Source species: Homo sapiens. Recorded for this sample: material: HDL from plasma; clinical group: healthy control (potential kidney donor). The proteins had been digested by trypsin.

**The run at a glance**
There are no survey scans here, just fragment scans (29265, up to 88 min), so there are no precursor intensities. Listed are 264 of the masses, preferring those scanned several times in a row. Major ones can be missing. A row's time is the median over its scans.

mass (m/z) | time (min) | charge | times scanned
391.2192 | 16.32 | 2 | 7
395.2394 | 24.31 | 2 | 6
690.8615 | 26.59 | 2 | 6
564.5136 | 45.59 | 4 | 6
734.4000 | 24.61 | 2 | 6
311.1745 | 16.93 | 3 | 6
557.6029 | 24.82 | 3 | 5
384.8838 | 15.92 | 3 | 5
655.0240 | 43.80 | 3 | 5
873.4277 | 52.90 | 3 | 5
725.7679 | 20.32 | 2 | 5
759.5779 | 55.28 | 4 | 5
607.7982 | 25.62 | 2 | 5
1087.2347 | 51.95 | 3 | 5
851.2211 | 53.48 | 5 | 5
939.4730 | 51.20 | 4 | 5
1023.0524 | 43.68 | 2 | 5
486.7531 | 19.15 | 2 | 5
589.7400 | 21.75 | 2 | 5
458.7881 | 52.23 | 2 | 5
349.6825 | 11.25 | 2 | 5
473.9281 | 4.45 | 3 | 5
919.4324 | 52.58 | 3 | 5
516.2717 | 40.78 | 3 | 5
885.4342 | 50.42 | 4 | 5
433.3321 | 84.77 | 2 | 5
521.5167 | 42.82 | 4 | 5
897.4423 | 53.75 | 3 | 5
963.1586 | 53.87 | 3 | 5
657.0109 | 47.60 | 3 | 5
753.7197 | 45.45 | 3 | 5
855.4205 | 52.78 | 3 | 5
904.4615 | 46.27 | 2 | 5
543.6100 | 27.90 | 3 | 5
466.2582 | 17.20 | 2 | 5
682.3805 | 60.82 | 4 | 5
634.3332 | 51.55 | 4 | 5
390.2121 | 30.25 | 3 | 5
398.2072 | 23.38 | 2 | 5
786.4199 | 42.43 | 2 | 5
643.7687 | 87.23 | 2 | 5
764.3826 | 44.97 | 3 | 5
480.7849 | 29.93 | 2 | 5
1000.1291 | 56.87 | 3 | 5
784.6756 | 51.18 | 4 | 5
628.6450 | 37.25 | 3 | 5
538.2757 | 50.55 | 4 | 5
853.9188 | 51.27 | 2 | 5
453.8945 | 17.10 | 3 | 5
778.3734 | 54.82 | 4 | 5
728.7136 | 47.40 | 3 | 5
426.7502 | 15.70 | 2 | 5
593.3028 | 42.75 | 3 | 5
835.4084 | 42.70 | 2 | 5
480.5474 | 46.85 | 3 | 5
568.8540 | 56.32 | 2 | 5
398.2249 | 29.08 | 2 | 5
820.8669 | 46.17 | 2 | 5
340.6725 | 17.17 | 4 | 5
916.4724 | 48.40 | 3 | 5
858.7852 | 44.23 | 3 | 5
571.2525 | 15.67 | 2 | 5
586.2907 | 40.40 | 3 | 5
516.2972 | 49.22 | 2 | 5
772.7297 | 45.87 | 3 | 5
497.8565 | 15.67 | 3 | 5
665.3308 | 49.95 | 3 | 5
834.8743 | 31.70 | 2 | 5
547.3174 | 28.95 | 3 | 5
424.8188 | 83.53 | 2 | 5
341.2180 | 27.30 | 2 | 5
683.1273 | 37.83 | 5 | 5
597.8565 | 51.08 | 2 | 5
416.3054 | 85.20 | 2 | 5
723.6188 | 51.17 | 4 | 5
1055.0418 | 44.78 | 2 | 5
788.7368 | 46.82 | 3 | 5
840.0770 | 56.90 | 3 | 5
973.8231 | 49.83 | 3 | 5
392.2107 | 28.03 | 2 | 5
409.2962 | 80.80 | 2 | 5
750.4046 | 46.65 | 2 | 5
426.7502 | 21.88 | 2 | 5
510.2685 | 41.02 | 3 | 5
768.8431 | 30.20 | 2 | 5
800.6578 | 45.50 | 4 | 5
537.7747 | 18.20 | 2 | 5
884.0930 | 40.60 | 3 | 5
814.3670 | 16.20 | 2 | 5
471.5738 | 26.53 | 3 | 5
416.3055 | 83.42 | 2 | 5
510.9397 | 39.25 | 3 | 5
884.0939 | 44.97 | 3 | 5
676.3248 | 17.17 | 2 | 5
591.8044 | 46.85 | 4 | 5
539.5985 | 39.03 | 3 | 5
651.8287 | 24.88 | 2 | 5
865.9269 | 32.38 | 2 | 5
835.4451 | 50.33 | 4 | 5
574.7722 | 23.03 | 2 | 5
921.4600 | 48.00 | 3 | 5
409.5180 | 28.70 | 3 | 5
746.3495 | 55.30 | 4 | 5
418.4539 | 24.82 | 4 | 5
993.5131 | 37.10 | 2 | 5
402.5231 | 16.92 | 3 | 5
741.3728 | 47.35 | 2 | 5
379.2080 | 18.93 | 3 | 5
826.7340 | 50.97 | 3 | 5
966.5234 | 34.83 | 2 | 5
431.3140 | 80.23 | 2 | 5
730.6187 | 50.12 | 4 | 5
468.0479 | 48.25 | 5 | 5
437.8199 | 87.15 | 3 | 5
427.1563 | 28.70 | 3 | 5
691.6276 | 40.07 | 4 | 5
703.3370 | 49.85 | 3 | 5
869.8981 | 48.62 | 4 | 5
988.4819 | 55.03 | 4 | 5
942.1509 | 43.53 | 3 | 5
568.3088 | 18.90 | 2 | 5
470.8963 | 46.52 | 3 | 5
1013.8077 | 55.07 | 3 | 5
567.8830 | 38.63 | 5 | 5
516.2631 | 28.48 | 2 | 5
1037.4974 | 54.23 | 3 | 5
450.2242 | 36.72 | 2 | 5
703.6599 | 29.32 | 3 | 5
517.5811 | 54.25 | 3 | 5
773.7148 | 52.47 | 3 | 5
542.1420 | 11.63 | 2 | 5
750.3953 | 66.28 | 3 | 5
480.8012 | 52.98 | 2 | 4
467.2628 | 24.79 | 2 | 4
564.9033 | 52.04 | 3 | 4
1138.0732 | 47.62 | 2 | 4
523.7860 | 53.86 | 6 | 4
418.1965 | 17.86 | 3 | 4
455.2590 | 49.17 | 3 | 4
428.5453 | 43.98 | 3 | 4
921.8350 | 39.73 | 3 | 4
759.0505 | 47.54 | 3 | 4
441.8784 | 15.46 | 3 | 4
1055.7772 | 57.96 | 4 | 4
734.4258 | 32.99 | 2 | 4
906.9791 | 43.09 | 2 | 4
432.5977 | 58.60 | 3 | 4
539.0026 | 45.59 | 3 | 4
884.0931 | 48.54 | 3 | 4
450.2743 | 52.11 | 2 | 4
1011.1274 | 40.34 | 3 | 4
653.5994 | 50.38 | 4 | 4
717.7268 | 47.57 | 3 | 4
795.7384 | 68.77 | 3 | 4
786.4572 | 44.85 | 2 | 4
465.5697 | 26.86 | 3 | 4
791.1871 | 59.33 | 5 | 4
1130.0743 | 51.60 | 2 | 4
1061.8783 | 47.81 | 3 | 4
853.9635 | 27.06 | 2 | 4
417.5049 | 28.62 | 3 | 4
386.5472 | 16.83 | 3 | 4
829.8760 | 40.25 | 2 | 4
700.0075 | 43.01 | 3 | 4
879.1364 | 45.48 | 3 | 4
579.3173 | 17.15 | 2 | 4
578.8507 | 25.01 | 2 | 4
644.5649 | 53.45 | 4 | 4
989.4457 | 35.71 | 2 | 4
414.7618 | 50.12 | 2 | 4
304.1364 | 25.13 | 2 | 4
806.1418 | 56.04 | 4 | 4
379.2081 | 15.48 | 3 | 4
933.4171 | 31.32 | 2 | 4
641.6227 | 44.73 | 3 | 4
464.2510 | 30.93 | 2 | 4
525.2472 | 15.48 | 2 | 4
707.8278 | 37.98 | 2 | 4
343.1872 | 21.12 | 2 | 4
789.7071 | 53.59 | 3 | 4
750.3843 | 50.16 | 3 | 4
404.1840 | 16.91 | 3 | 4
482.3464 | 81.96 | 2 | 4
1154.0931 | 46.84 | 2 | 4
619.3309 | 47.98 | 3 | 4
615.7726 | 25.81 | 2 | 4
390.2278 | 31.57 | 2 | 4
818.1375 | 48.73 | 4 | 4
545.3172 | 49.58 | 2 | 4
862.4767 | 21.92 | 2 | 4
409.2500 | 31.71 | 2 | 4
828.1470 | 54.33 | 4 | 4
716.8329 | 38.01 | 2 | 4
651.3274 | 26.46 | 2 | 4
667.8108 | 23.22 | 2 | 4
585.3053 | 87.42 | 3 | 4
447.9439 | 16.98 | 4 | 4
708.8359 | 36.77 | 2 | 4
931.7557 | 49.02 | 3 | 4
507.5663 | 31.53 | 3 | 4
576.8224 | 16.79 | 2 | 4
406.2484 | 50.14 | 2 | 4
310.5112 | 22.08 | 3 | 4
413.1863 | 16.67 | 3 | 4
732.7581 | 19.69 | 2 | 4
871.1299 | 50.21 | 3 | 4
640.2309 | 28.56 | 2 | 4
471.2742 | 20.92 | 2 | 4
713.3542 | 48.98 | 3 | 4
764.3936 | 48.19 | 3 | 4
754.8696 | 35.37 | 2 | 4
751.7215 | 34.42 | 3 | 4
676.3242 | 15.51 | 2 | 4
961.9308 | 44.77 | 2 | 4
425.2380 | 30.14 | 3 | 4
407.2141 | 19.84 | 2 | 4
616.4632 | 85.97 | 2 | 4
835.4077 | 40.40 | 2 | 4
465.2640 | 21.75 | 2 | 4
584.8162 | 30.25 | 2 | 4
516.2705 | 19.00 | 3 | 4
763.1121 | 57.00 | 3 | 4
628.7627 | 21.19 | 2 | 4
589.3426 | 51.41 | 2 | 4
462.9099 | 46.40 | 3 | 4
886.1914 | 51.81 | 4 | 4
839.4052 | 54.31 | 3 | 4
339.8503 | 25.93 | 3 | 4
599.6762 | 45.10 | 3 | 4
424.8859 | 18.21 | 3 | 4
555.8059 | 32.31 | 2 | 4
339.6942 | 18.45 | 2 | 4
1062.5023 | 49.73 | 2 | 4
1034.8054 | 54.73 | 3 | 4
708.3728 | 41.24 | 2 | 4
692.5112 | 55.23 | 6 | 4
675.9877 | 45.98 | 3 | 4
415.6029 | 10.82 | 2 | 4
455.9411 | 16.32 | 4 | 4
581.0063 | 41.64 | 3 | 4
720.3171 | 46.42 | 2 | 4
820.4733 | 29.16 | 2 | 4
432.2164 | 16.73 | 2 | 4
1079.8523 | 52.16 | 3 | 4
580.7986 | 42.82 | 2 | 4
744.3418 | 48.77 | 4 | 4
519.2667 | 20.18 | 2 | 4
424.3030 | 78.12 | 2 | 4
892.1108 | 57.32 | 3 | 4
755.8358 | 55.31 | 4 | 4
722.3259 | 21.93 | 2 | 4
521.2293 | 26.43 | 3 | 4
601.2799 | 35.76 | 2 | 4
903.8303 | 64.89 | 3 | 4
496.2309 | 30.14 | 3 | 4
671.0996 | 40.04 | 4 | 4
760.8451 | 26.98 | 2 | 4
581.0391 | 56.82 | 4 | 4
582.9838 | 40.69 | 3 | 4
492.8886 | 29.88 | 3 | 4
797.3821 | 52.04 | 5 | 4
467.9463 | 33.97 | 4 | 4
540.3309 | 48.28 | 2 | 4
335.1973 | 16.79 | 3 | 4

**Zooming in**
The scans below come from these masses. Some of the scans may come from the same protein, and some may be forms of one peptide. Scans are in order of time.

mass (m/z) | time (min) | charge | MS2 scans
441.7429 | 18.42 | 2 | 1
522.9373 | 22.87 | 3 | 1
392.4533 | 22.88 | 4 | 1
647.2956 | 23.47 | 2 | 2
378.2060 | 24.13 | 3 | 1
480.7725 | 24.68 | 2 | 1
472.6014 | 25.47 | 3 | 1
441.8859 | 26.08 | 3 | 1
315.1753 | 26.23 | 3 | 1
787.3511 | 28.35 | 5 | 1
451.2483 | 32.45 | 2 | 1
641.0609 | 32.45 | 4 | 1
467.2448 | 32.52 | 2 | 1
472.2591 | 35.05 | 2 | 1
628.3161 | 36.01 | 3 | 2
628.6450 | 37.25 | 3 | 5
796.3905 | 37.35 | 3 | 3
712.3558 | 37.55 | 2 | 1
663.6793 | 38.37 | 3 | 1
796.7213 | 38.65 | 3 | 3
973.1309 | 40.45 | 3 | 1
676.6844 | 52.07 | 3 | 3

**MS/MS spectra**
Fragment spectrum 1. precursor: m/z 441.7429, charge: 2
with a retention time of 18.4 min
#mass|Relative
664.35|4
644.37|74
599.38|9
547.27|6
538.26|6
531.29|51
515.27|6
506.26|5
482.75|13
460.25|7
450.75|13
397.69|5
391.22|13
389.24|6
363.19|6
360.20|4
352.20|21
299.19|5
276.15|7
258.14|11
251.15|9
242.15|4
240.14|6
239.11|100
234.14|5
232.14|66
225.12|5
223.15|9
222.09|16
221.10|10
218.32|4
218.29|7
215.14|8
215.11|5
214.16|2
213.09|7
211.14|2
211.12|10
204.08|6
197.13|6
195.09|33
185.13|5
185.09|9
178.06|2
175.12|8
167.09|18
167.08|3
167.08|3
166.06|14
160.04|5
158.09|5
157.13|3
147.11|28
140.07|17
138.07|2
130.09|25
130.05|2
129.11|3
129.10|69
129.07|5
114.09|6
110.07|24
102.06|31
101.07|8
Possible sequences:
  THIALDGR: 99%
Source protein: Integrin beta-3 (ITGB3, P05106)
Marked peaks: 110.07 imm(H), 129.11 imm(R), 157.13 IA-CO internal, 158.09 y1-NH3, 175.12 y1, 185.13 IA internal, 211.12 a2, 215.11 y2-NH3, 221.10 b2-H2O, 223.15 HI-CO internal, 232.14 y2, 239.11 b2, 251.15 HI internal, 352.20 b3, 391.22 y7 2+, 460.25 y4, 531.29 y5, 644.37 y6

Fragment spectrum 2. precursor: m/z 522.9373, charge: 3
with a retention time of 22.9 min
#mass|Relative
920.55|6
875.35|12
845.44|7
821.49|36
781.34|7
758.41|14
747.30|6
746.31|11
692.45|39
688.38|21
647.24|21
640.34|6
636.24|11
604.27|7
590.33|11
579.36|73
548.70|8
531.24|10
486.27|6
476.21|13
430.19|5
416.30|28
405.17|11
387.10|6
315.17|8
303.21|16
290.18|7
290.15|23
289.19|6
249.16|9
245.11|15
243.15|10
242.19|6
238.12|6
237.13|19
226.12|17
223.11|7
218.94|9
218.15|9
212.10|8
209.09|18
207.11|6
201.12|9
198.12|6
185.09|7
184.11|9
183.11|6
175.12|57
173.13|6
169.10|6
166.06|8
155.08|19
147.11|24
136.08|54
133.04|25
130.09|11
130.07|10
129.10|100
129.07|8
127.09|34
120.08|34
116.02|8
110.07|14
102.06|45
Possible sequences:
  NKEDC(cam)VEIYIKR: 98%
Source protein: L-selectin (SELL, P14151)
Marked peaks: 102.06 imm(E), 133.04 imm(C(cam)), 136.08 imm(Y), 175.12 y1, 226.12 b2-NH3, 243.15 b2, 290.18 y4 2+, 303.21 y2, 416.30 y3, 579.36 y4, 647.24 b5, 692.45 y5, 746.31 b6, 821.49 y6, 875.35 b7, 920.55 y7

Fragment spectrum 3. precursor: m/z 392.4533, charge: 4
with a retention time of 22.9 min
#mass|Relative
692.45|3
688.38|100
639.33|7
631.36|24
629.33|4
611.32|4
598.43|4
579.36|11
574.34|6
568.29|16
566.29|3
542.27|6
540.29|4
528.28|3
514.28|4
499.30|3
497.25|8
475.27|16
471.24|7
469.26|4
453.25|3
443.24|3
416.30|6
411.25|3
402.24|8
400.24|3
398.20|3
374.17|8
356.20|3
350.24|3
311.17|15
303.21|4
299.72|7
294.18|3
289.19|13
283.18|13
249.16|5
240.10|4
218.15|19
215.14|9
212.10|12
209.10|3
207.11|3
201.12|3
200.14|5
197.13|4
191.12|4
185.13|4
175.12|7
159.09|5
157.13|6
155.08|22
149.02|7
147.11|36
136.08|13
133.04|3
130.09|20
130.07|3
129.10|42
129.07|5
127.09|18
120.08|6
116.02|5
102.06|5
The same neutral mass as scan 2, in a different charge state and at about the same time. Recurring here: scan 2's y1, y2, y3, y4 and y5.
Possible sequences:
  NKEDC(cam)VEIYIKR: 90%
Source protein: L-selectin (SELL, P14151)
Marked peaks: 102.06 imm(E), 133.04 imm(C(cam)), 136.08 imm(Y), 175.12 y1, 200.14 y3-NH3 2+, 303.21 y2, 402.24 y6-H2O 2+, 411.25 y6 2+, 416.30 y3, 579.36 y4, 692.45 y5

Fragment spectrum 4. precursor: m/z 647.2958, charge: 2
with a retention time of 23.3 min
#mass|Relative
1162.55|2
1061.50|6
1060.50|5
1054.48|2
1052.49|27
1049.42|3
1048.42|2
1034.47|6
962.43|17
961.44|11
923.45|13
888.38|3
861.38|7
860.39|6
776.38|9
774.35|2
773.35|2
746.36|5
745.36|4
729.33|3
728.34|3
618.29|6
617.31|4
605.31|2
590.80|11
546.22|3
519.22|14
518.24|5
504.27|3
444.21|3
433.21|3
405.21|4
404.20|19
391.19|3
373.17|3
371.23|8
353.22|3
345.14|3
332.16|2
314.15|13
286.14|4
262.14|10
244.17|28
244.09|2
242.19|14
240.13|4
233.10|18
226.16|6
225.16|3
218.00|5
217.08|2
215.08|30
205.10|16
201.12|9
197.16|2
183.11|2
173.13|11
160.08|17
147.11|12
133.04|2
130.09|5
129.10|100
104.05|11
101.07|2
Possible sequences:
  MTVTDQVN(deam)C(cam)PK: 95%
Source protein: Apolipoprotein D (APOD, P05090)
Marked peaks: 101.07 imm(Q), 104.05 imm(M), 129.10 y1-H2O, 130.09 y1-NH3, 133.04 imm(C(cam)), 147.11 y1, 205.10 a2, 215.08 b2-H2O, 226.16 y2-H2O, 233.10 b2, 244.17 y2, 314.15 b3-H2O, 332.16 b3, 345.14 TDQ internal, 404.20 y3, 433.21 b4, 444.21 VTDQ internal, 519.22 y4, 618.29 y5, 729.33 y6-NH3, 746.36 y6, 861.38 y7, 962.43 y8, 1061.50 y9, 1162.55 y10

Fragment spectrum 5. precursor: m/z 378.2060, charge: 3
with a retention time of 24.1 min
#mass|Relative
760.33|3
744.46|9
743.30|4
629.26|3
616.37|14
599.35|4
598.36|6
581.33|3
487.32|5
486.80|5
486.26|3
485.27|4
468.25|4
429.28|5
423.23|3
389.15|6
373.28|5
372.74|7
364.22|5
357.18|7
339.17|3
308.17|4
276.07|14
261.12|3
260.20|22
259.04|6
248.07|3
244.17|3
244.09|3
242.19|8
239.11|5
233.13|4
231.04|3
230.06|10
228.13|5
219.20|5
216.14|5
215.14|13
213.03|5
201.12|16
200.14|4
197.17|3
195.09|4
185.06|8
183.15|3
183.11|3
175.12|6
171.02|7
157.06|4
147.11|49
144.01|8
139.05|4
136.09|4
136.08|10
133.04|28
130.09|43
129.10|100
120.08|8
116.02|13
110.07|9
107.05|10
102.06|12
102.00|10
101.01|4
Possible sequences:
  C(cam)DLKENLLK: 99%
Source protein: Integrin beta-3 (ITGB3, P05106)
Marked peaks: 102.06 imm(E), 129.10 y1-H2O, 130.09 y1-NH3, 133.04 a1, 147.11 y1, 200.14 NL-CO internal, 228.13 NL internal, 242.19 y2-H2O, 244.09 EN internal, 244.17 y4 2+, 248.07 a2, 260.20 y2, 276.07 b2, 339.17 ENL-H2O internal, 357.18 ENL internal, 364.22 y6-NH3 2+, 372.74 y6 2+, 373.28 y3, 389.15 b3, 429.28 y7 2+, 485.27 LKEN internal, 486.80 y8 2+, 487.32 y4, 598.36 y5-H2O, 599.35 y5-NH3, 616.37 y5, 629.26 b5-NH3, 743.30 b6-NH3, 744.46 y6, 760.33 b6

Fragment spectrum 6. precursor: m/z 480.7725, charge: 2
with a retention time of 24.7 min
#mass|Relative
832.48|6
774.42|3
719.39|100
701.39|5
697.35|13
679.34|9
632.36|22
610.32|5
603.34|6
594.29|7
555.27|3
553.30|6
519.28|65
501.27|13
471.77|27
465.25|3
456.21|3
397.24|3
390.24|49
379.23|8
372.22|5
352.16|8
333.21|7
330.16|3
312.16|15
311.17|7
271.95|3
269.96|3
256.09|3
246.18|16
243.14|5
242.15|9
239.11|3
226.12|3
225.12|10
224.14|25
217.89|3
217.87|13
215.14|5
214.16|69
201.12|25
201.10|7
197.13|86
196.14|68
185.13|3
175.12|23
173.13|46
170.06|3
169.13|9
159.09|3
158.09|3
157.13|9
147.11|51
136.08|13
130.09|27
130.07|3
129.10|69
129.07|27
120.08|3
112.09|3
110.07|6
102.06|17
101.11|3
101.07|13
Possible sequences:
  QISLEGSVK: 99%
Source protein: Caveolae-associated protein 2 (CAVIN2, O95810)
Marked peaks: 101.07 a1, 101.11 imm(K), 102.06 imm(E), 129.10 y1-H2O, 130.09 y1-NH3, 147.11 y1, 173.13 IS-CO internal, 201.12 IS internal, 214.16 a2, 215.14 LE-CO internal, 224.14 b2-H2O, 225.12 b2-NH3, 242.15 b2, 243.14 LE internal, 246.18 y2, 311.17 b3-H2O, 312.16 b3-NH3, 330.16 SLE internal, 333.21 y3, 372.22 y4-H2O, 390.24 y4, 471.77 precursor-H2O 2+, 501.27 y5-H2O, 519.28 y5, 553.30 b5-H2O, 610.32 b6-H2O, 632.36 y6, 697.35 b7-H2O, 701.39 y7-H2O, 719.39 y7, 832.48 y8

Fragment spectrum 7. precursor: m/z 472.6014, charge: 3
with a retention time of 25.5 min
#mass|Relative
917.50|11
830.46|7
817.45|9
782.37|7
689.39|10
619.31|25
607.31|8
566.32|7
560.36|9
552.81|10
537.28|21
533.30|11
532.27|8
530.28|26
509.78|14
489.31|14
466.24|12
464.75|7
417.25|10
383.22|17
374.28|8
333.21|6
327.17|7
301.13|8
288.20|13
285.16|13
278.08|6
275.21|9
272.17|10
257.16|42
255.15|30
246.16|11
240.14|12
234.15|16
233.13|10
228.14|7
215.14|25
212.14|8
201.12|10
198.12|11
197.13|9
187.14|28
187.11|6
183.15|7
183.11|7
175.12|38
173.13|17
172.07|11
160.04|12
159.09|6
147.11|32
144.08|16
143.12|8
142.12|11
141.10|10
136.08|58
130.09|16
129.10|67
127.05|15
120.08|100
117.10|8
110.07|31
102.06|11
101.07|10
Possible sequences:
  (cam)-NILTSNNIDVKK: 85%
Source protein: Apolipoprotein D (APOD, P05090)
Marked peaks: 129.10 y1-H2O, 130.09 y1-NH3, 144.08 a1, 147.11 y1, 172.07 b1, 257.16 a2, 275.21 y2, 285.16 b2, 374.28 y3, 489.31 y4, 509.78 y9 2+, 566.32 y10 2+, 830.46 y7, 917.50 y8

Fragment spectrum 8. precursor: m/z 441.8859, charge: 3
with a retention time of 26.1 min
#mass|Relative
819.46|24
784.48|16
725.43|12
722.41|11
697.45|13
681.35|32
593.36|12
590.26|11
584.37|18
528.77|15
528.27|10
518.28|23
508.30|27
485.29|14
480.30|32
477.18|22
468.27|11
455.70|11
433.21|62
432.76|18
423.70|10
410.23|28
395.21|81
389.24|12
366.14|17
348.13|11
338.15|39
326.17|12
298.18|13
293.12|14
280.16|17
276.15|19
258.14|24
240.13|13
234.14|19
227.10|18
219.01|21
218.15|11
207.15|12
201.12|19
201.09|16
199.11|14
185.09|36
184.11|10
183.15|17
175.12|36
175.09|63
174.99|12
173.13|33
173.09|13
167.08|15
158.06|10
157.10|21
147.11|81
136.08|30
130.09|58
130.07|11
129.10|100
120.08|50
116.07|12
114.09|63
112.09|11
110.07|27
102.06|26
Possible sequences:
  LQAQSDYEEIK: 85%
Source protein: Homeobox protein cut-like 2 (CUX2, O14529)
Marked peaks: 102.06 imm(E), 129.10 y1-H2O, 130.09 y1-NH3, 136.08 imm(Y), 147.11 y1, 389.24 y3, 433.21 y7-H2O 2+, 518.28 y4, 528.27 b5, 681.35 y5

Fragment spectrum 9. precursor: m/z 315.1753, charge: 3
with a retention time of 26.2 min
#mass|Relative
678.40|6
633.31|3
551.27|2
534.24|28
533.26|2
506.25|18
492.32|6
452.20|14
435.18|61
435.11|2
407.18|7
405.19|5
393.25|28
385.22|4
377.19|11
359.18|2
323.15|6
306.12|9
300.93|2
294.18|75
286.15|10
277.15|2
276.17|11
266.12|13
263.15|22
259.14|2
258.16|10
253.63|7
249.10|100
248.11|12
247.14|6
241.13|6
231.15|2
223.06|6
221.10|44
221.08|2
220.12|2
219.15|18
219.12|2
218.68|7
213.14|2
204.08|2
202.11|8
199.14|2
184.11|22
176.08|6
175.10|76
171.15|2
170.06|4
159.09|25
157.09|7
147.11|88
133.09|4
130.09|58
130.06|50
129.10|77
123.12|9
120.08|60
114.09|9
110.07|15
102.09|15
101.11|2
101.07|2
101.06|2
Possible sequences:
  QHWVVFK: 99%
Source protein: Fermitin family homolog 3 (FERMT3, Q86UX7)
Marked peaks: 101.07 a1, 101.11 imm(K), 110.07 imm(H), 120.08 imm(F), 129.10 y1-H2O, 130.09 y1-NH3, 147.11 y1, 159.09 imm(W), 171.15 VV-CO internal, 199.14 VV internal, 219.15 VF-CO internal, 247.14 VF internal, 248.11 b2-H2O, 249.10 b2-NH3, 258.16 WV-CO internal, 266.12 b2, 276.17 y2-H2O, 277.15 y2-NH3, 286.15 WV internal, 294.18 y2, 385.22 WVV internal, 393.25 y3, 435.18 b3-NH3, 452.20 b3, 492.32 y4, 533.26 b4-H2O, 534.24 b4-NH3, 551.27 b4, 633.31 b5-NH3, 678.40 y5

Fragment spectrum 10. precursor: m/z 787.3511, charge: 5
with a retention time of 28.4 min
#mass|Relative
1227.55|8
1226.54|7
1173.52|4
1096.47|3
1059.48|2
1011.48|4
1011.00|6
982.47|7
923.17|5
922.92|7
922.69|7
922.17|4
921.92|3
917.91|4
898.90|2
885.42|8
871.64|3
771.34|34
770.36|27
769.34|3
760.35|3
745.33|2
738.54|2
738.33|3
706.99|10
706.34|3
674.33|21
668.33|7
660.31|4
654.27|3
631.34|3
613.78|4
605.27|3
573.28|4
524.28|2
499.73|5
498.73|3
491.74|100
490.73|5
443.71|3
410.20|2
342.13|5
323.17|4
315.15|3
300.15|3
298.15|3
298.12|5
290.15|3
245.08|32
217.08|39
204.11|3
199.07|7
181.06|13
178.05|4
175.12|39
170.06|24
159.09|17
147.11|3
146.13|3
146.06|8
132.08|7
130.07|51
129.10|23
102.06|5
Possible sequences: unknown

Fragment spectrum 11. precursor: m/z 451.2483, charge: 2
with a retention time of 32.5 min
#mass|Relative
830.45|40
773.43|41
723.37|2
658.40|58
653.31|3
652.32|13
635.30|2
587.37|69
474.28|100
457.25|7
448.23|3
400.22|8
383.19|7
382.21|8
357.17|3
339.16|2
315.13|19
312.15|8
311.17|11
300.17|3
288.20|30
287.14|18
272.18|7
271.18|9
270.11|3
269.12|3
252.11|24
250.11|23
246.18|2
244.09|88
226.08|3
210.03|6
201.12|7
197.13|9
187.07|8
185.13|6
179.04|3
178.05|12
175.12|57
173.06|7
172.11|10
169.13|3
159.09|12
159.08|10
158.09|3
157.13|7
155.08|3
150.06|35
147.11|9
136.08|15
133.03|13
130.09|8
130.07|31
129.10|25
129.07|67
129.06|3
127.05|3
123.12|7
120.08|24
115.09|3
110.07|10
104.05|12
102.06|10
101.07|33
Possible sequences:
  AGDALWLR: 99%
Source protein: Fermitin family homolog 3 (FERMT3, Q86UX7)
Marked peaks: 101.07 a2, 129.07 b2, 157.13 AL-CO internal, 158.09 y1-NH3, 159.08 DA-CO internal, 159.09 imm(W), 173.06 GD internal, 175.12 y1, 185.13 AL internal, 187.07 DA internal, 226.08 b3-H2O, 244.09 b3, 271.18 y2-NH3, 287.14 a4, 288.20 y2, 315.13 b4, 457.25 y3-NH3, 474.28 y3, 587.37 y4, 658.40 y5, 773.43 y6, 830.45 y7

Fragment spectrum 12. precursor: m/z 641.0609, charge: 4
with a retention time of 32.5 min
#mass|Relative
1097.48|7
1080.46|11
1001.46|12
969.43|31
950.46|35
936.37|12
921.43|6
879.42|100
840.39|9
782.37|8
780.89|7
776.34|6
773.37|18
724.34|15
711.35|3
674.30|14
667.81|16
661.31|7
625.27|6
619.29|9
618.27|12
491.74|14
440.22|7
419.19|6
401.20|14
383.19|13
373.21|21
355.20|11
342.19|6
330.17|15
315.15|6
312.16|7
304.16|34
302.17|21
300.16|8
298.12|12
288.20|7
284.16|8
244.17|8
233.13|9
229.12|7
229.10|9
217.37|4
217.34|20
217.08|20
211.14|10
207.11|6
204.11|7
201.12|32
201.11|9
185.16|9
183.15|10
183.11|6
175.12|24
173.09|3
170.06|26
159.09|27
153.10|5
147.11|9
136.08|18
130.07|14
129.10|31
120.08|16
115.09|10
Possible sequences:
  VKDTDDVPMILVGNKC(cam)DLEDER: 99%
Source protein: Ras-related protein Rap-1b (RAP1B, P61224) (or a close relative)
Marked peaks: 175.12 y1, 211.14 b2-NH3, 304.16 y2, 312.16 DVP internal, 342.19 PMI internal, 419.19 y3, 618.27 y10 2+, 661.31 y5, 667.81 y11 2+, 674.30 b6, 724.34 y12 2+, 773.37 b7, 776.34 y6, 780.89 y13 2+, 936.37 y7, 1001.46 b9

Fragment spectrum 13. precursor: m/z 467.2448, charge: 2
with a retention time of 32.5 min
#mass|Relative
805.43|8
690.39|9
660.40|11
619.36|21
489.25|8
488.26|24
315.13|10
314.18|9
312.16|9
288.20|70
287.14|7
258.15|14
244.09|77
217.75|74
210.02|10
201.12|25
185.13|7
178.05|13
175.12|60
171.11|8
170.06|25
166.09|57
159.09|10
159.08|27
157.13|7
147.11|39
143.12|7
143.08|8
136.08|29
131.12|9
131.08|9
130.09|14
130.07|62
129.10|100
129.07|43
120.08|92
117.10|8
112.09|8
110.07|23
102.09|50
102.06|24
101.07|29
Relative to scan 11, the neutral mass is about 31.99 Da heavier. Shared peaks include scan 11's b2, b3, b4, y1 and y2. Shifted by that mass: that scan's y4 to 619.36, y5 to 690.39, y6 to 805.43.
Possible sequences:
  AGDALW(diox)LR: 90%
Source protein: Fermitin family homolog 3 (FERMT3, Q86UX7)
Marked peaks: 101.07 a2, 112.09 imm(R-NH3), 129.07 b2, 159.09 imm(W), 175.12 y1, 244.09 b3, 287.14 a4, 288.20 y2, 315.13 b4, 488.26 y3-H2O, 489.25 y3-NH3, 619.36 y4, 690.39 y5, 805.43 y6

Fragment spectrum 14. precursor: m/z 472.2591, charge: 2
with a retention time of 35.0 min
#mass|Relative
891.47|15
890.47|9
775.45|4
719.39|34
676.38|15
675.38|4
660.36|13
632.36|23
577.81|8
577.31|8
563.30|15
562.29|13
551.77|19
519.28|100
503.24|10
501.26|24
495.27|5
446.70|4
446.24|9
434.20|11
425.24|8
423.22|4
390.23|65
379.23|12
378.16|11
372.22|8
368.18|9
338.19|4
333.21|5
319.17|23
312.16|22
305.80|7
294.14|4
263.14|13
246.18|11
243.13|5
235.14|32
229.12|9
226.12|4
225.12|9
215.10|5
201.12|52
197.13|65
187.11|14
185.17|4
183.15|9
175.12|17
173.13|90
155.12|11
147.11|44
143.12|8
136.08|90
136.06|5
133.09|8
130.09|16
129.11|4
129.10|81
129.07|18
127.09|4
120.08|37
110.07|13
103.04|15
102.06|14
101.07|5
Compared with scan 6, the neutral mass is about 17.03 Da lighter. Shared peaks include that scan's y1, y2, y3, y4, y5, y6 and y7. Moved by the same mass: scan 6's b2 to 225.12.
Possible sequences:
  (pyro)-QISLEGSVK: 99%
Source protein: Caveolae-associated protein 2 (CAVIN2, O95810)
Marked peaks: 101.07 imm(Q), 102.06 imm(E), 129.10 y1-H2O, 130.09 y1-NH3, 147.11 y1, 187.11 y4-NH3 2+, 197.13 a2, 225.12 b2, 246.18 y2, 294.14 b3-H2O, 312.16 b3, 333.21 y3, 372.22 y4-H2O, 390.23 y4, 425.24 b4, 501.26 y5-H2O, 519.28 y5, 632.36 y6, 719.39 y7

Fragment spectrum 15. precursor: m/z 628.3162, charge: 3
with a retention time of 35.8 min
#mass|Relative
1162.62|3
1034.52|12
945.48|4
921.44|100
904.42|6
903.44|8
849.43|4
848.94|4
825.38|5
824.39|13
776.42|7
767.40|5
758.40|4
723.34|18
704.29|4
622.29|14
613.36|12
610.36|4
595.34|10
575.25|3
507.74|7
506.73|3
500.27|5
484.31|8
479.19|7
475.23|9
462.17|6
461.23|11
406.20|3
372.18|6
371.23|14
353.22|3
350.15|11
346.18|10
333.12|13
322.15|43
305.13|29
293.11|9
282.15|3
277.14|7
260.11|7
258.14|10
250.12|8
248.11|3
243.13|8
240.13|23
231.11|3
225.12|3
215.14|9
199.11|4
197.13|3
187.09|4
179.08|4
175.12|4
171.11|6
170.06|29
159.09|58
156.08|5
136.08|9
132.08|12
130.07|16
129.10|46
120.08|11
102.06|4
Possible sequences:
  WYEIEKIPTTFENGR: 99%
Source protein: Apolipoprotein D (APOD, P05090)
Marked peaks: 102.06 imm(E), 120.08 imm(F), 136.08 imm(Y), 159.09 imm(W), 171.11 PT-CO internal, 175.12 y1, 199.11 PT internal, 215.14 EI-CO internal, 225.12 EI-H2O internal, 240.13 EK-H2O internal, 243.13 EI internal, 258.14 EK internal, 293.11 YE internal, 322.15 a2, 346.18 y3, 350.15 b2, 353.22 IEK-H2O internal, 371.23 IEK internal, 372.18 EIE internal, 406.20 YEI internal, 461.23 y8 2+, 475.23 y4, 479.19 b3, 484.31 IEKI internal, 500.27 EIEK internal, 622.29 y5, 723.34 y6, 758.40 y13-H2O 2+, 767.40 y13 2+, 824.39 y7, 848.94 y14 2+, 903.44 y8-H2O, 904.42 y8-NH3, 921.44 y8, 945.48 b7-NH3, 1034.52 y9, 1162.62 y10

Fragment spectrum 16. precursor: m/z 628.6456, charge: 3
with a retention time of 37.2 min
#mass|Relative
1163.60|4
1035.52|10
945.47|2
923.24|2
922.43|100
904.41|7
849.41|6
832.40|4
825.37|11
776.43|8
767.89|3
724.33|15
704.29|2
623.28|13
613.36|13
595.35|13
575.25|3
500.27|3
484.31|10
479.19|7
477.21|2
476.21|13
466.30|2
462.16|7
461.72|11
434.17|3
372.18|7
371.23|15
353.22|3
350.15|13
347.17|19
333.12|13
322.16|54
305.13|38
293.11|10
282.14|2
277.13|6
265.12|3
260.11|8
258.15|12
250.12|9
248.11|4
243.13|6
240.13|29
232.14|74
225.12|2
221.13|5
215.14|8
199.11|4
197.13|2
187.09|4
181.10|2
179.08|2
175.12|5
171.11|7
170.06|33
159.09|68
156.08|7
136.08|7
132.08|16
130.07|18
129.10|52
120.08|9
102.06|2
Relative to scan 15, the neutral mass is about 0.99 Da heavier. Recurring here: that scan's b2, b3 and y1. Moved by the same mass: scan 15's y3 to 347.17, y4 to 476.21, y5 to 623.28, y6 to 724.33, y7 to 825.37.
Possible sequences:
  WYEIEKIPTTFEN(deam)GR: 99%
Source protein: Apolipoprotein D (APOD, P05090)
Marked peaks: 102.06 imm(E), 120.08 imm(F), 136.08 imm(Y), 159.09 imm(W), 171.11 PT-CO internal, 175.12 y1, 181.10 PT-H2O internal, 199.11 PT internal, 215.14 EI-CO internal, 225.12 EI-H2O internal, 232.14 y2, 240.13 EK-H2O internal, 243.13 EI internal, 258.15 EK internal, 265.12 YE-CO internal, 293.11 YE internal, 322.16 a2, 347.17 y3, 350.15 b2, 353.22 IEK-H2O internal, 371.23 IEK internal, 372.18 EIE internal, 461.72 y8 2+, 476.21 y4, 479.19 b3, 484.31 IEKI internal, 500.27 EIEK internal, 623.28 y5, 724.33 y6, 767.89 y13 2+, 825.37 y7, 832.40 b6-NH3, 849.41 b6, 904.41 y8-H2O, 922.43 y8, 945.47 b7-NH3, 1035.52 y9, 1163.60 y10

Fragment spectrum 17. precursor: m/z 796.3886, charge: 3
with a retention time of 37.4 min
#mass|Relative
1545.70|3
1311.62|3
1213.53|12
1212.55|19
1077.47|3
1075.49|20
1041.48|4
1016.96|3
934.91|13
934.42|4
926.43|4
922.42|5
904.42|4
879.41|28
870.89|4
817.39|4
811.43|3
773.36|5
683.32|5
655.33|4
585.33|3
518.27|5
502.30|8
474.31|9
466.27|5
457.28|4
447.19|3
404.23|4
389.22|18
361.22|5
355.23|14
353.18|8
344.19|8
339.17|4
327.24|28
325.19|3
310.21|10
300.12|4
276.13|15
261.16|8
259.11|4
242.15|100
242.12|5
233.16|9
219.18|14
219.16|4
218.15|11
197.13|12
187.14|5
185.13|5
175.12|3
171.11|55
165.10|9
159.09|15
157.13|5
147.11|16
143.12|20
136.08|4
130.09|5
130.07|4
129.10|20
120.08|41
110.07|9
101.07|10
Possible sequences:
  LGALFQPDSFVHGNSGAGNNWAK: 99%
Source protein: Tubulin beta-1 chain (TUBB1, Q9H4B7)
Marked peaks: 101.07 imm(Q), 110.07 imm(H), 120.08 imm(F), 129.10 y1-H2O, 130.09 y1-NH3, 143.12 a2, 147.11 y1, 157.13 AL-CO internal, 159.09 imm(W), 171.11 b2, 185.13 AL internal, 218.15 y2, 233.16 LF-CO internal, 242.15 b3, 261.16 LF internal, 276.13 FQ internal, 300.12 PDS internal, 327.24 a4, 355.23 b4, 389.22 LFQ internal, 404.23 y3, 447.19 PDSF internal, 474.31 a5, 502.30 b5, 518.27 y4, 683.32 PDSFVH internal, 773.36 y15 2+, 817.39 y8, 870.89 y17-NH3 2+, 879.41 y17 2+, 904.42 y9, 926.43 b19-H2O 2+, 934.42 y18-H2O 2+, 934.91 y18-NH3 2+, 1016.96 y19 2+, 1075.49 y11, 1212.55 y12, 1311.62 y13, 1545.70 y15

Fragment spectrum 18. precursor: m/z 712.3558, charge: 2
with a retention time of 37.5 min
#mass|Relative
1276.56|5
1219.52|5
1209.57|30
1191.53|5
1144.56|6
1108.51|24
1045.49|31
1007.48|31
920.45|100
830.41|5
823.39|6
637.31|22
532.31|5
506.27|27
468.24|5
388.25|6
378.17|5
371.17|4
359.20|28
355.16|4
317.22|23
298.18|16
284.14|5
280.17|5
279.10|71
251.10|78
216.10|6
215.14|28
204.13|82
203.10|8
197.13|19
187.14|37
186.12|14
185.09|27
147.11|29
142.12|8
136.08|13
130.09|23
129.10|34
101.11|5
Possible sequences:
  ITTTSPWMFPSR: 99%
Source protein: Phosphatidylcholine-sterol acyltransferase (LCAT, P04180)
Marked peaks: 185.09 SP internal, 187.14 a2, 197.13 b2-H2O, 203.10 TT internal, 215.14 b2, 284.14 PW internal, 298.18 b3-H2O, 359.20 y3, 506.27 y4, 637.31 y5, 823.39 y6, 920.45 y7, 1007.48 y8, 1144.56 b10-H2O, 1209.57 y10

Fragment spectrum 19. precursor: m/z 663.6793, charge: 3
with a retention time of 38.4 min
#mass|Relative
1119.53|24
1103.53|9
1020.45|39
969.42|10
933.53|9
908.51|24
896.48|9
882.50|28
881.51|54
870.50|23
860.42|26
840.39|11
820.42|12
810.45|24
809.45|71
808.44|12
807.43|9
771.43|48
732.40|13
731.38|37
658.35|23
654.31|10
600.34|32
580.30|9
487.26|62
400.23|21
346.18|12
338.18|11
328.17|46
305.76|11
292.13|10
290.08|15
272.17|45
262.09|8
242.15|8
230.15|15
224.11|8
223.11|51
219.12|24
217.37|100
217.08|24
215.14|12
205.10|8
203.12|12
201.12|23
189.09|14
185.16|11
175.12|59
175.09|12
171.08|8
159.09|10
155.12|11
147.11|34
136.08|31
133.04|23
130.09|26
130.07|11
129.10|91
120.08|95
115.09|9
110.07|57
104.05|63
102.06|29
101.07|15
Possible sequences:
  KSNTVQIVVC(cam)EMLSQPR: 99%
Source protein: Platelet endothelial cell adhesion molecule (PECAM1, P16284)
Marked peaks: 101.07 imm(Q), 102.06 imm(E), 104.05 imm(M), 133.04 imm(C(cam)), 175.12 y1, 272.17 y2, 400.23 y3, 487.26 y4, 600.34 y5, 658.35 b6, 731.38 y6, 771.43 b7, 860.42 y7, 870.50 b8, 1020.45 y8, 1119.53 y9

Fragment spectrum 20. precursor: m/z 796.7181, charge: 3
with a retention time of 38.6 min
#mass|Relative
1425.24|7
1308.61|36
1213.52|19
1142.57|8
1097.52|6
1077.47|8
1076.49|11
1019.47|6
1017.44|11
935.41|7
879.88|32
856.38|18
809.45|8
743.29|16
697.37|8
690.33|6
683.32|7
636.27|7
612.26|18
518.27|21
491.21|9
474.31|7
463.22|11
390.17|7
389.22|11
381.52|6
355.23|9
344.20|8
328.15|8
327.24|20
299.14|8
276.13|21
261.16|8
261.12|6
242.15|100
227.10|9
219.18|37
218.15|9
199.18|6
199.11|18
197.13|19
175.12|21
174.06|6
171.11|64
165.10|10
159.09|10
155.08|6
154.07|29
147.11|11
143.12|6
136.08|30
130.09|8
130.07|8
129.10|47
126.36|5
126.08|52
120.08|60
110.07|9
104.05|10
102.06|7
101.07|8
Relative to scan 17, this peptide measures about 0.99 Da heavier. Shared peaks include that scan's b2, b3, b4, y1, y2 and y4. Moved by the same mass, divided by the ion's charge: that scan's y11 to 1076.49, y12 to 1213.52, y17 2+ to 879.88, y19 2+ to 1017.44.
Possible sequences:
  LGALFQPDSFVHGNSGAGN(deam)NWAK: 85%
  LGALFQPDSFVHGN(deam)SGAGNNWAK: 5%
Source protein: Tubulin beta-1 chain (TUBB1, Q9H4B7)
Marked peaks, taking the likeliest candidate: 101.07 imm(Q), 110.07 imm(H), 120.08 imm(F), 129.10 y1-H2O, 130.09 y1-NH3, 143.12 a2, 147.11 y1, 159.09 imm(W), 171.11 b2, 218.15 y2, 242.15 b3, 261.16 LF internal, 276.13 FQ internal, 327.24 a4, 355.23 b4, 389.22 LFQ internal, 518.27 y4, 690.33 y6, 879.88 y17 2+, 935.41 y18-NH3 2+, 1017.44 y19 2+, 1019.47 y10, 1076.49 y11, 1077.47 b21-NH3 2+, 1213.52 y12

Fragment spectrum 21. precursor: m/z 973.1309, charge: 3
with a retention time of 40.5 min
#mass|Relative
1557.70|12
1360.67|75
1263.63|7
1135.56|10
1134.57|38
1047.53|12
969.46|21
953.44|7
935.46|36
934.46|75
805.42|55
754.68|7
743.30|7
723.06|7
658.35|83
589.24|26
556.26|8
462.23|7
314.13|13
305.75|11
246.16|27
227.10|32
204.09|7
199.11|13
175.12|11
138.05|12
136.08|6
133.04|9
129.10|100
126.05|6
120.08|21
Possible sequences:
  C(cam)DLKEN(-nh3)LLKDNC(cam)APESIEFPVSEAR: 65%
Source protein: Integrin beta-3 (ITGB3, P05106), if the peptide is right
Marked peaks: 120.08 imm(F), 133.04 a1, 175.12 y1, 199.11 PE-CO internal, 227.10 PE internal, 246.16 y2, 314.13 PES internal, 462.23 y4, 556.26 PESIE internal, 658.35 y6, 743.30 b6, 805.42 y7, 934.46 y8, 969.46 b8, 1047.53 y9, 1134.57 y10, 1263.63 y11, 1360.67 y12, 1557.70 b13

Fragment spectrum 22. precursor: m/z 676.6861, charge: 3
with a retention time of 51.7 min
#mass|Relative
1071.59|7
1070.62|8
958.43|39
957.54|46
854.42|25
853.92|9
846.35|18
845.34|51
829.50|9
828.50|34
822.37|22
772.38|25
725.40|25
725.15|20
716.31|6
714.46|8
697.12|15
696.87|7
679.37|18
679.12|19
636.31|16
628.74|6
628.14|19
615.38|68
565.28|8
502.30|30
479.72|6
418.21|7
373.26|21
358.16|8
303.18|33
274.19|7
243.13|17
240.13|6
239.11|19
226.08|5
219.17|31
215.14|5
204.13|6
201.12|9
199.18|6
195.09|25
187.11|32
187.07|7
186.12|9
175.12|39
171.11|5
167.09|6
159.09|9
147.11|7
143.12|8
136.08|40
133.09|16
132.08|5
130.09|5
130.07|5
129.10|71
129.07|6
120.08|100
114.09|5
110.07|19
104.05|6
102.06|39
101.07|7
Possible sequences:
  GHYTEGAELIENVLEVVR: 99%
Source protein: Tubulin beta-1 chain (TUBB1, Q9H4B7)
Marked peaks: 102.06 imm(E), 110.07 imm(H), 136.08 imm(Y), 167.09 a2, 175.12 y1, 195.09 b2, 274.19 y2, 358.16 b3, 373.26 y3, 479.72 b9 2+, 502.30 y4, 615.38 y5, 714.46 y6, 716.31 b7, 828.50 y7, 845.34 b8, 957.54 y8, 958.43 b9, 1070.62 y9

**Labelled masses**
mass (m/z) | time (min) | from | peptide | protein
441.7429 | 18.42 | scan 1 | THIALDGR | ITGB3
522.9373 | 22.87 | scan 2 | NKEDC(cam)VEIYIKR | SELL
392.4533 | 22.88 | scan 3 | NKEDC(cam)VEIYIKR | SELL
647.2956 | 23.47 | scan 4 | MTVTDQVN(deam)C(cam)PK | APOD
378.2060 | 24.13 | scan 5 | C(cam)DLKENLLK | ITGB3
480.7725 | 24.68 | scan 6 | QISLEGSVK | CAVIN2
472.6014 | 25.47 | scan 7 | (cam)-NILTSNNIDVKK | APOD
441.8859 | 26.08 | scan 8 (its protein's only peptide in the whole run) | LQAQSDYEEIK | CUX2 (rests on one peptide)
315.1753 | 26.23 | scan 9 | QHWVVFK | FERMT3
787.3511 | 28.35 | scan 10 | no label | -
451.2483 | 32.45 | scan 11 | AGDALWLR | FERMT3
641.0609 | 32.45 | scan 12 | VKDTDDVPMILVGNKC(cam)DLEDER | RAP1B (or a close relative)
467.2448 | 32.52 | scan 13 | AGDALW(diox)LR | FERMT3
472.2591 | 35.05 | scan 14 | (pyro)-QISLEGSVK | CAVIN2
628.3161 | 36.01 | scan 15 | WYEIEKIPTTFENGR | APOD
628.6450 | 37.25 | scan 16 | WYEIEKIPTTFEN(deam)GR | APOD
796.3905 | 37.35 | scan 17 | LGALFQPDSFVHGNSGAGNNWAK | TUBB1
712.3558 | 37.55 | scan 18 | ITTTSPWMFPSR | LCAT
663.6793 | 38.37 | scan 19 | KSNTVQIVVC(cam)EMLSQPR | PECAM1
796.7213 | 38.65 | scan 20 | LGALFQPDSFVHGNSGAGN(deam)NWAK (site uncertain) | TUBB1
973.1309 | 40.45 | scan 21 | C(cam)DLKEN(-nh3)LLKDNC(cam)APESIEFPVSEAR (uncertain) | ITGB3, if the peptide is right
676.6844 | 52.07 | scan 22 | GHYTEGAELIENVLEVVR | TUBB1

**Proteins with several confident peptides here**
- Scans 1 and 5: 2 peptides of Integrin beta-3 (ITGB3, P05106). These scans cover residues 64-72 and 280-287 of its 788 residues. Scan 21 may belong here too.
- Scans 4, 7, 15 and 16: 3 peptides of Apolipoprotein D (APOD, P05090). These scans cover residues 46-60 and 165-187 of its 189 residues.
- Scans 9, 11 and 13: 2 peptides of Fermitin family homolog 3 (FERMT3, Q86UX7). These scans cover residues 243-250 and 375-381 of its 667 residues.
- Scans 17, 20 and 22: 2 peptides of Tubulin beta-1 chain (TUBB1, Q9H4B7). These scans cover residues 81-121 of its 451 residues.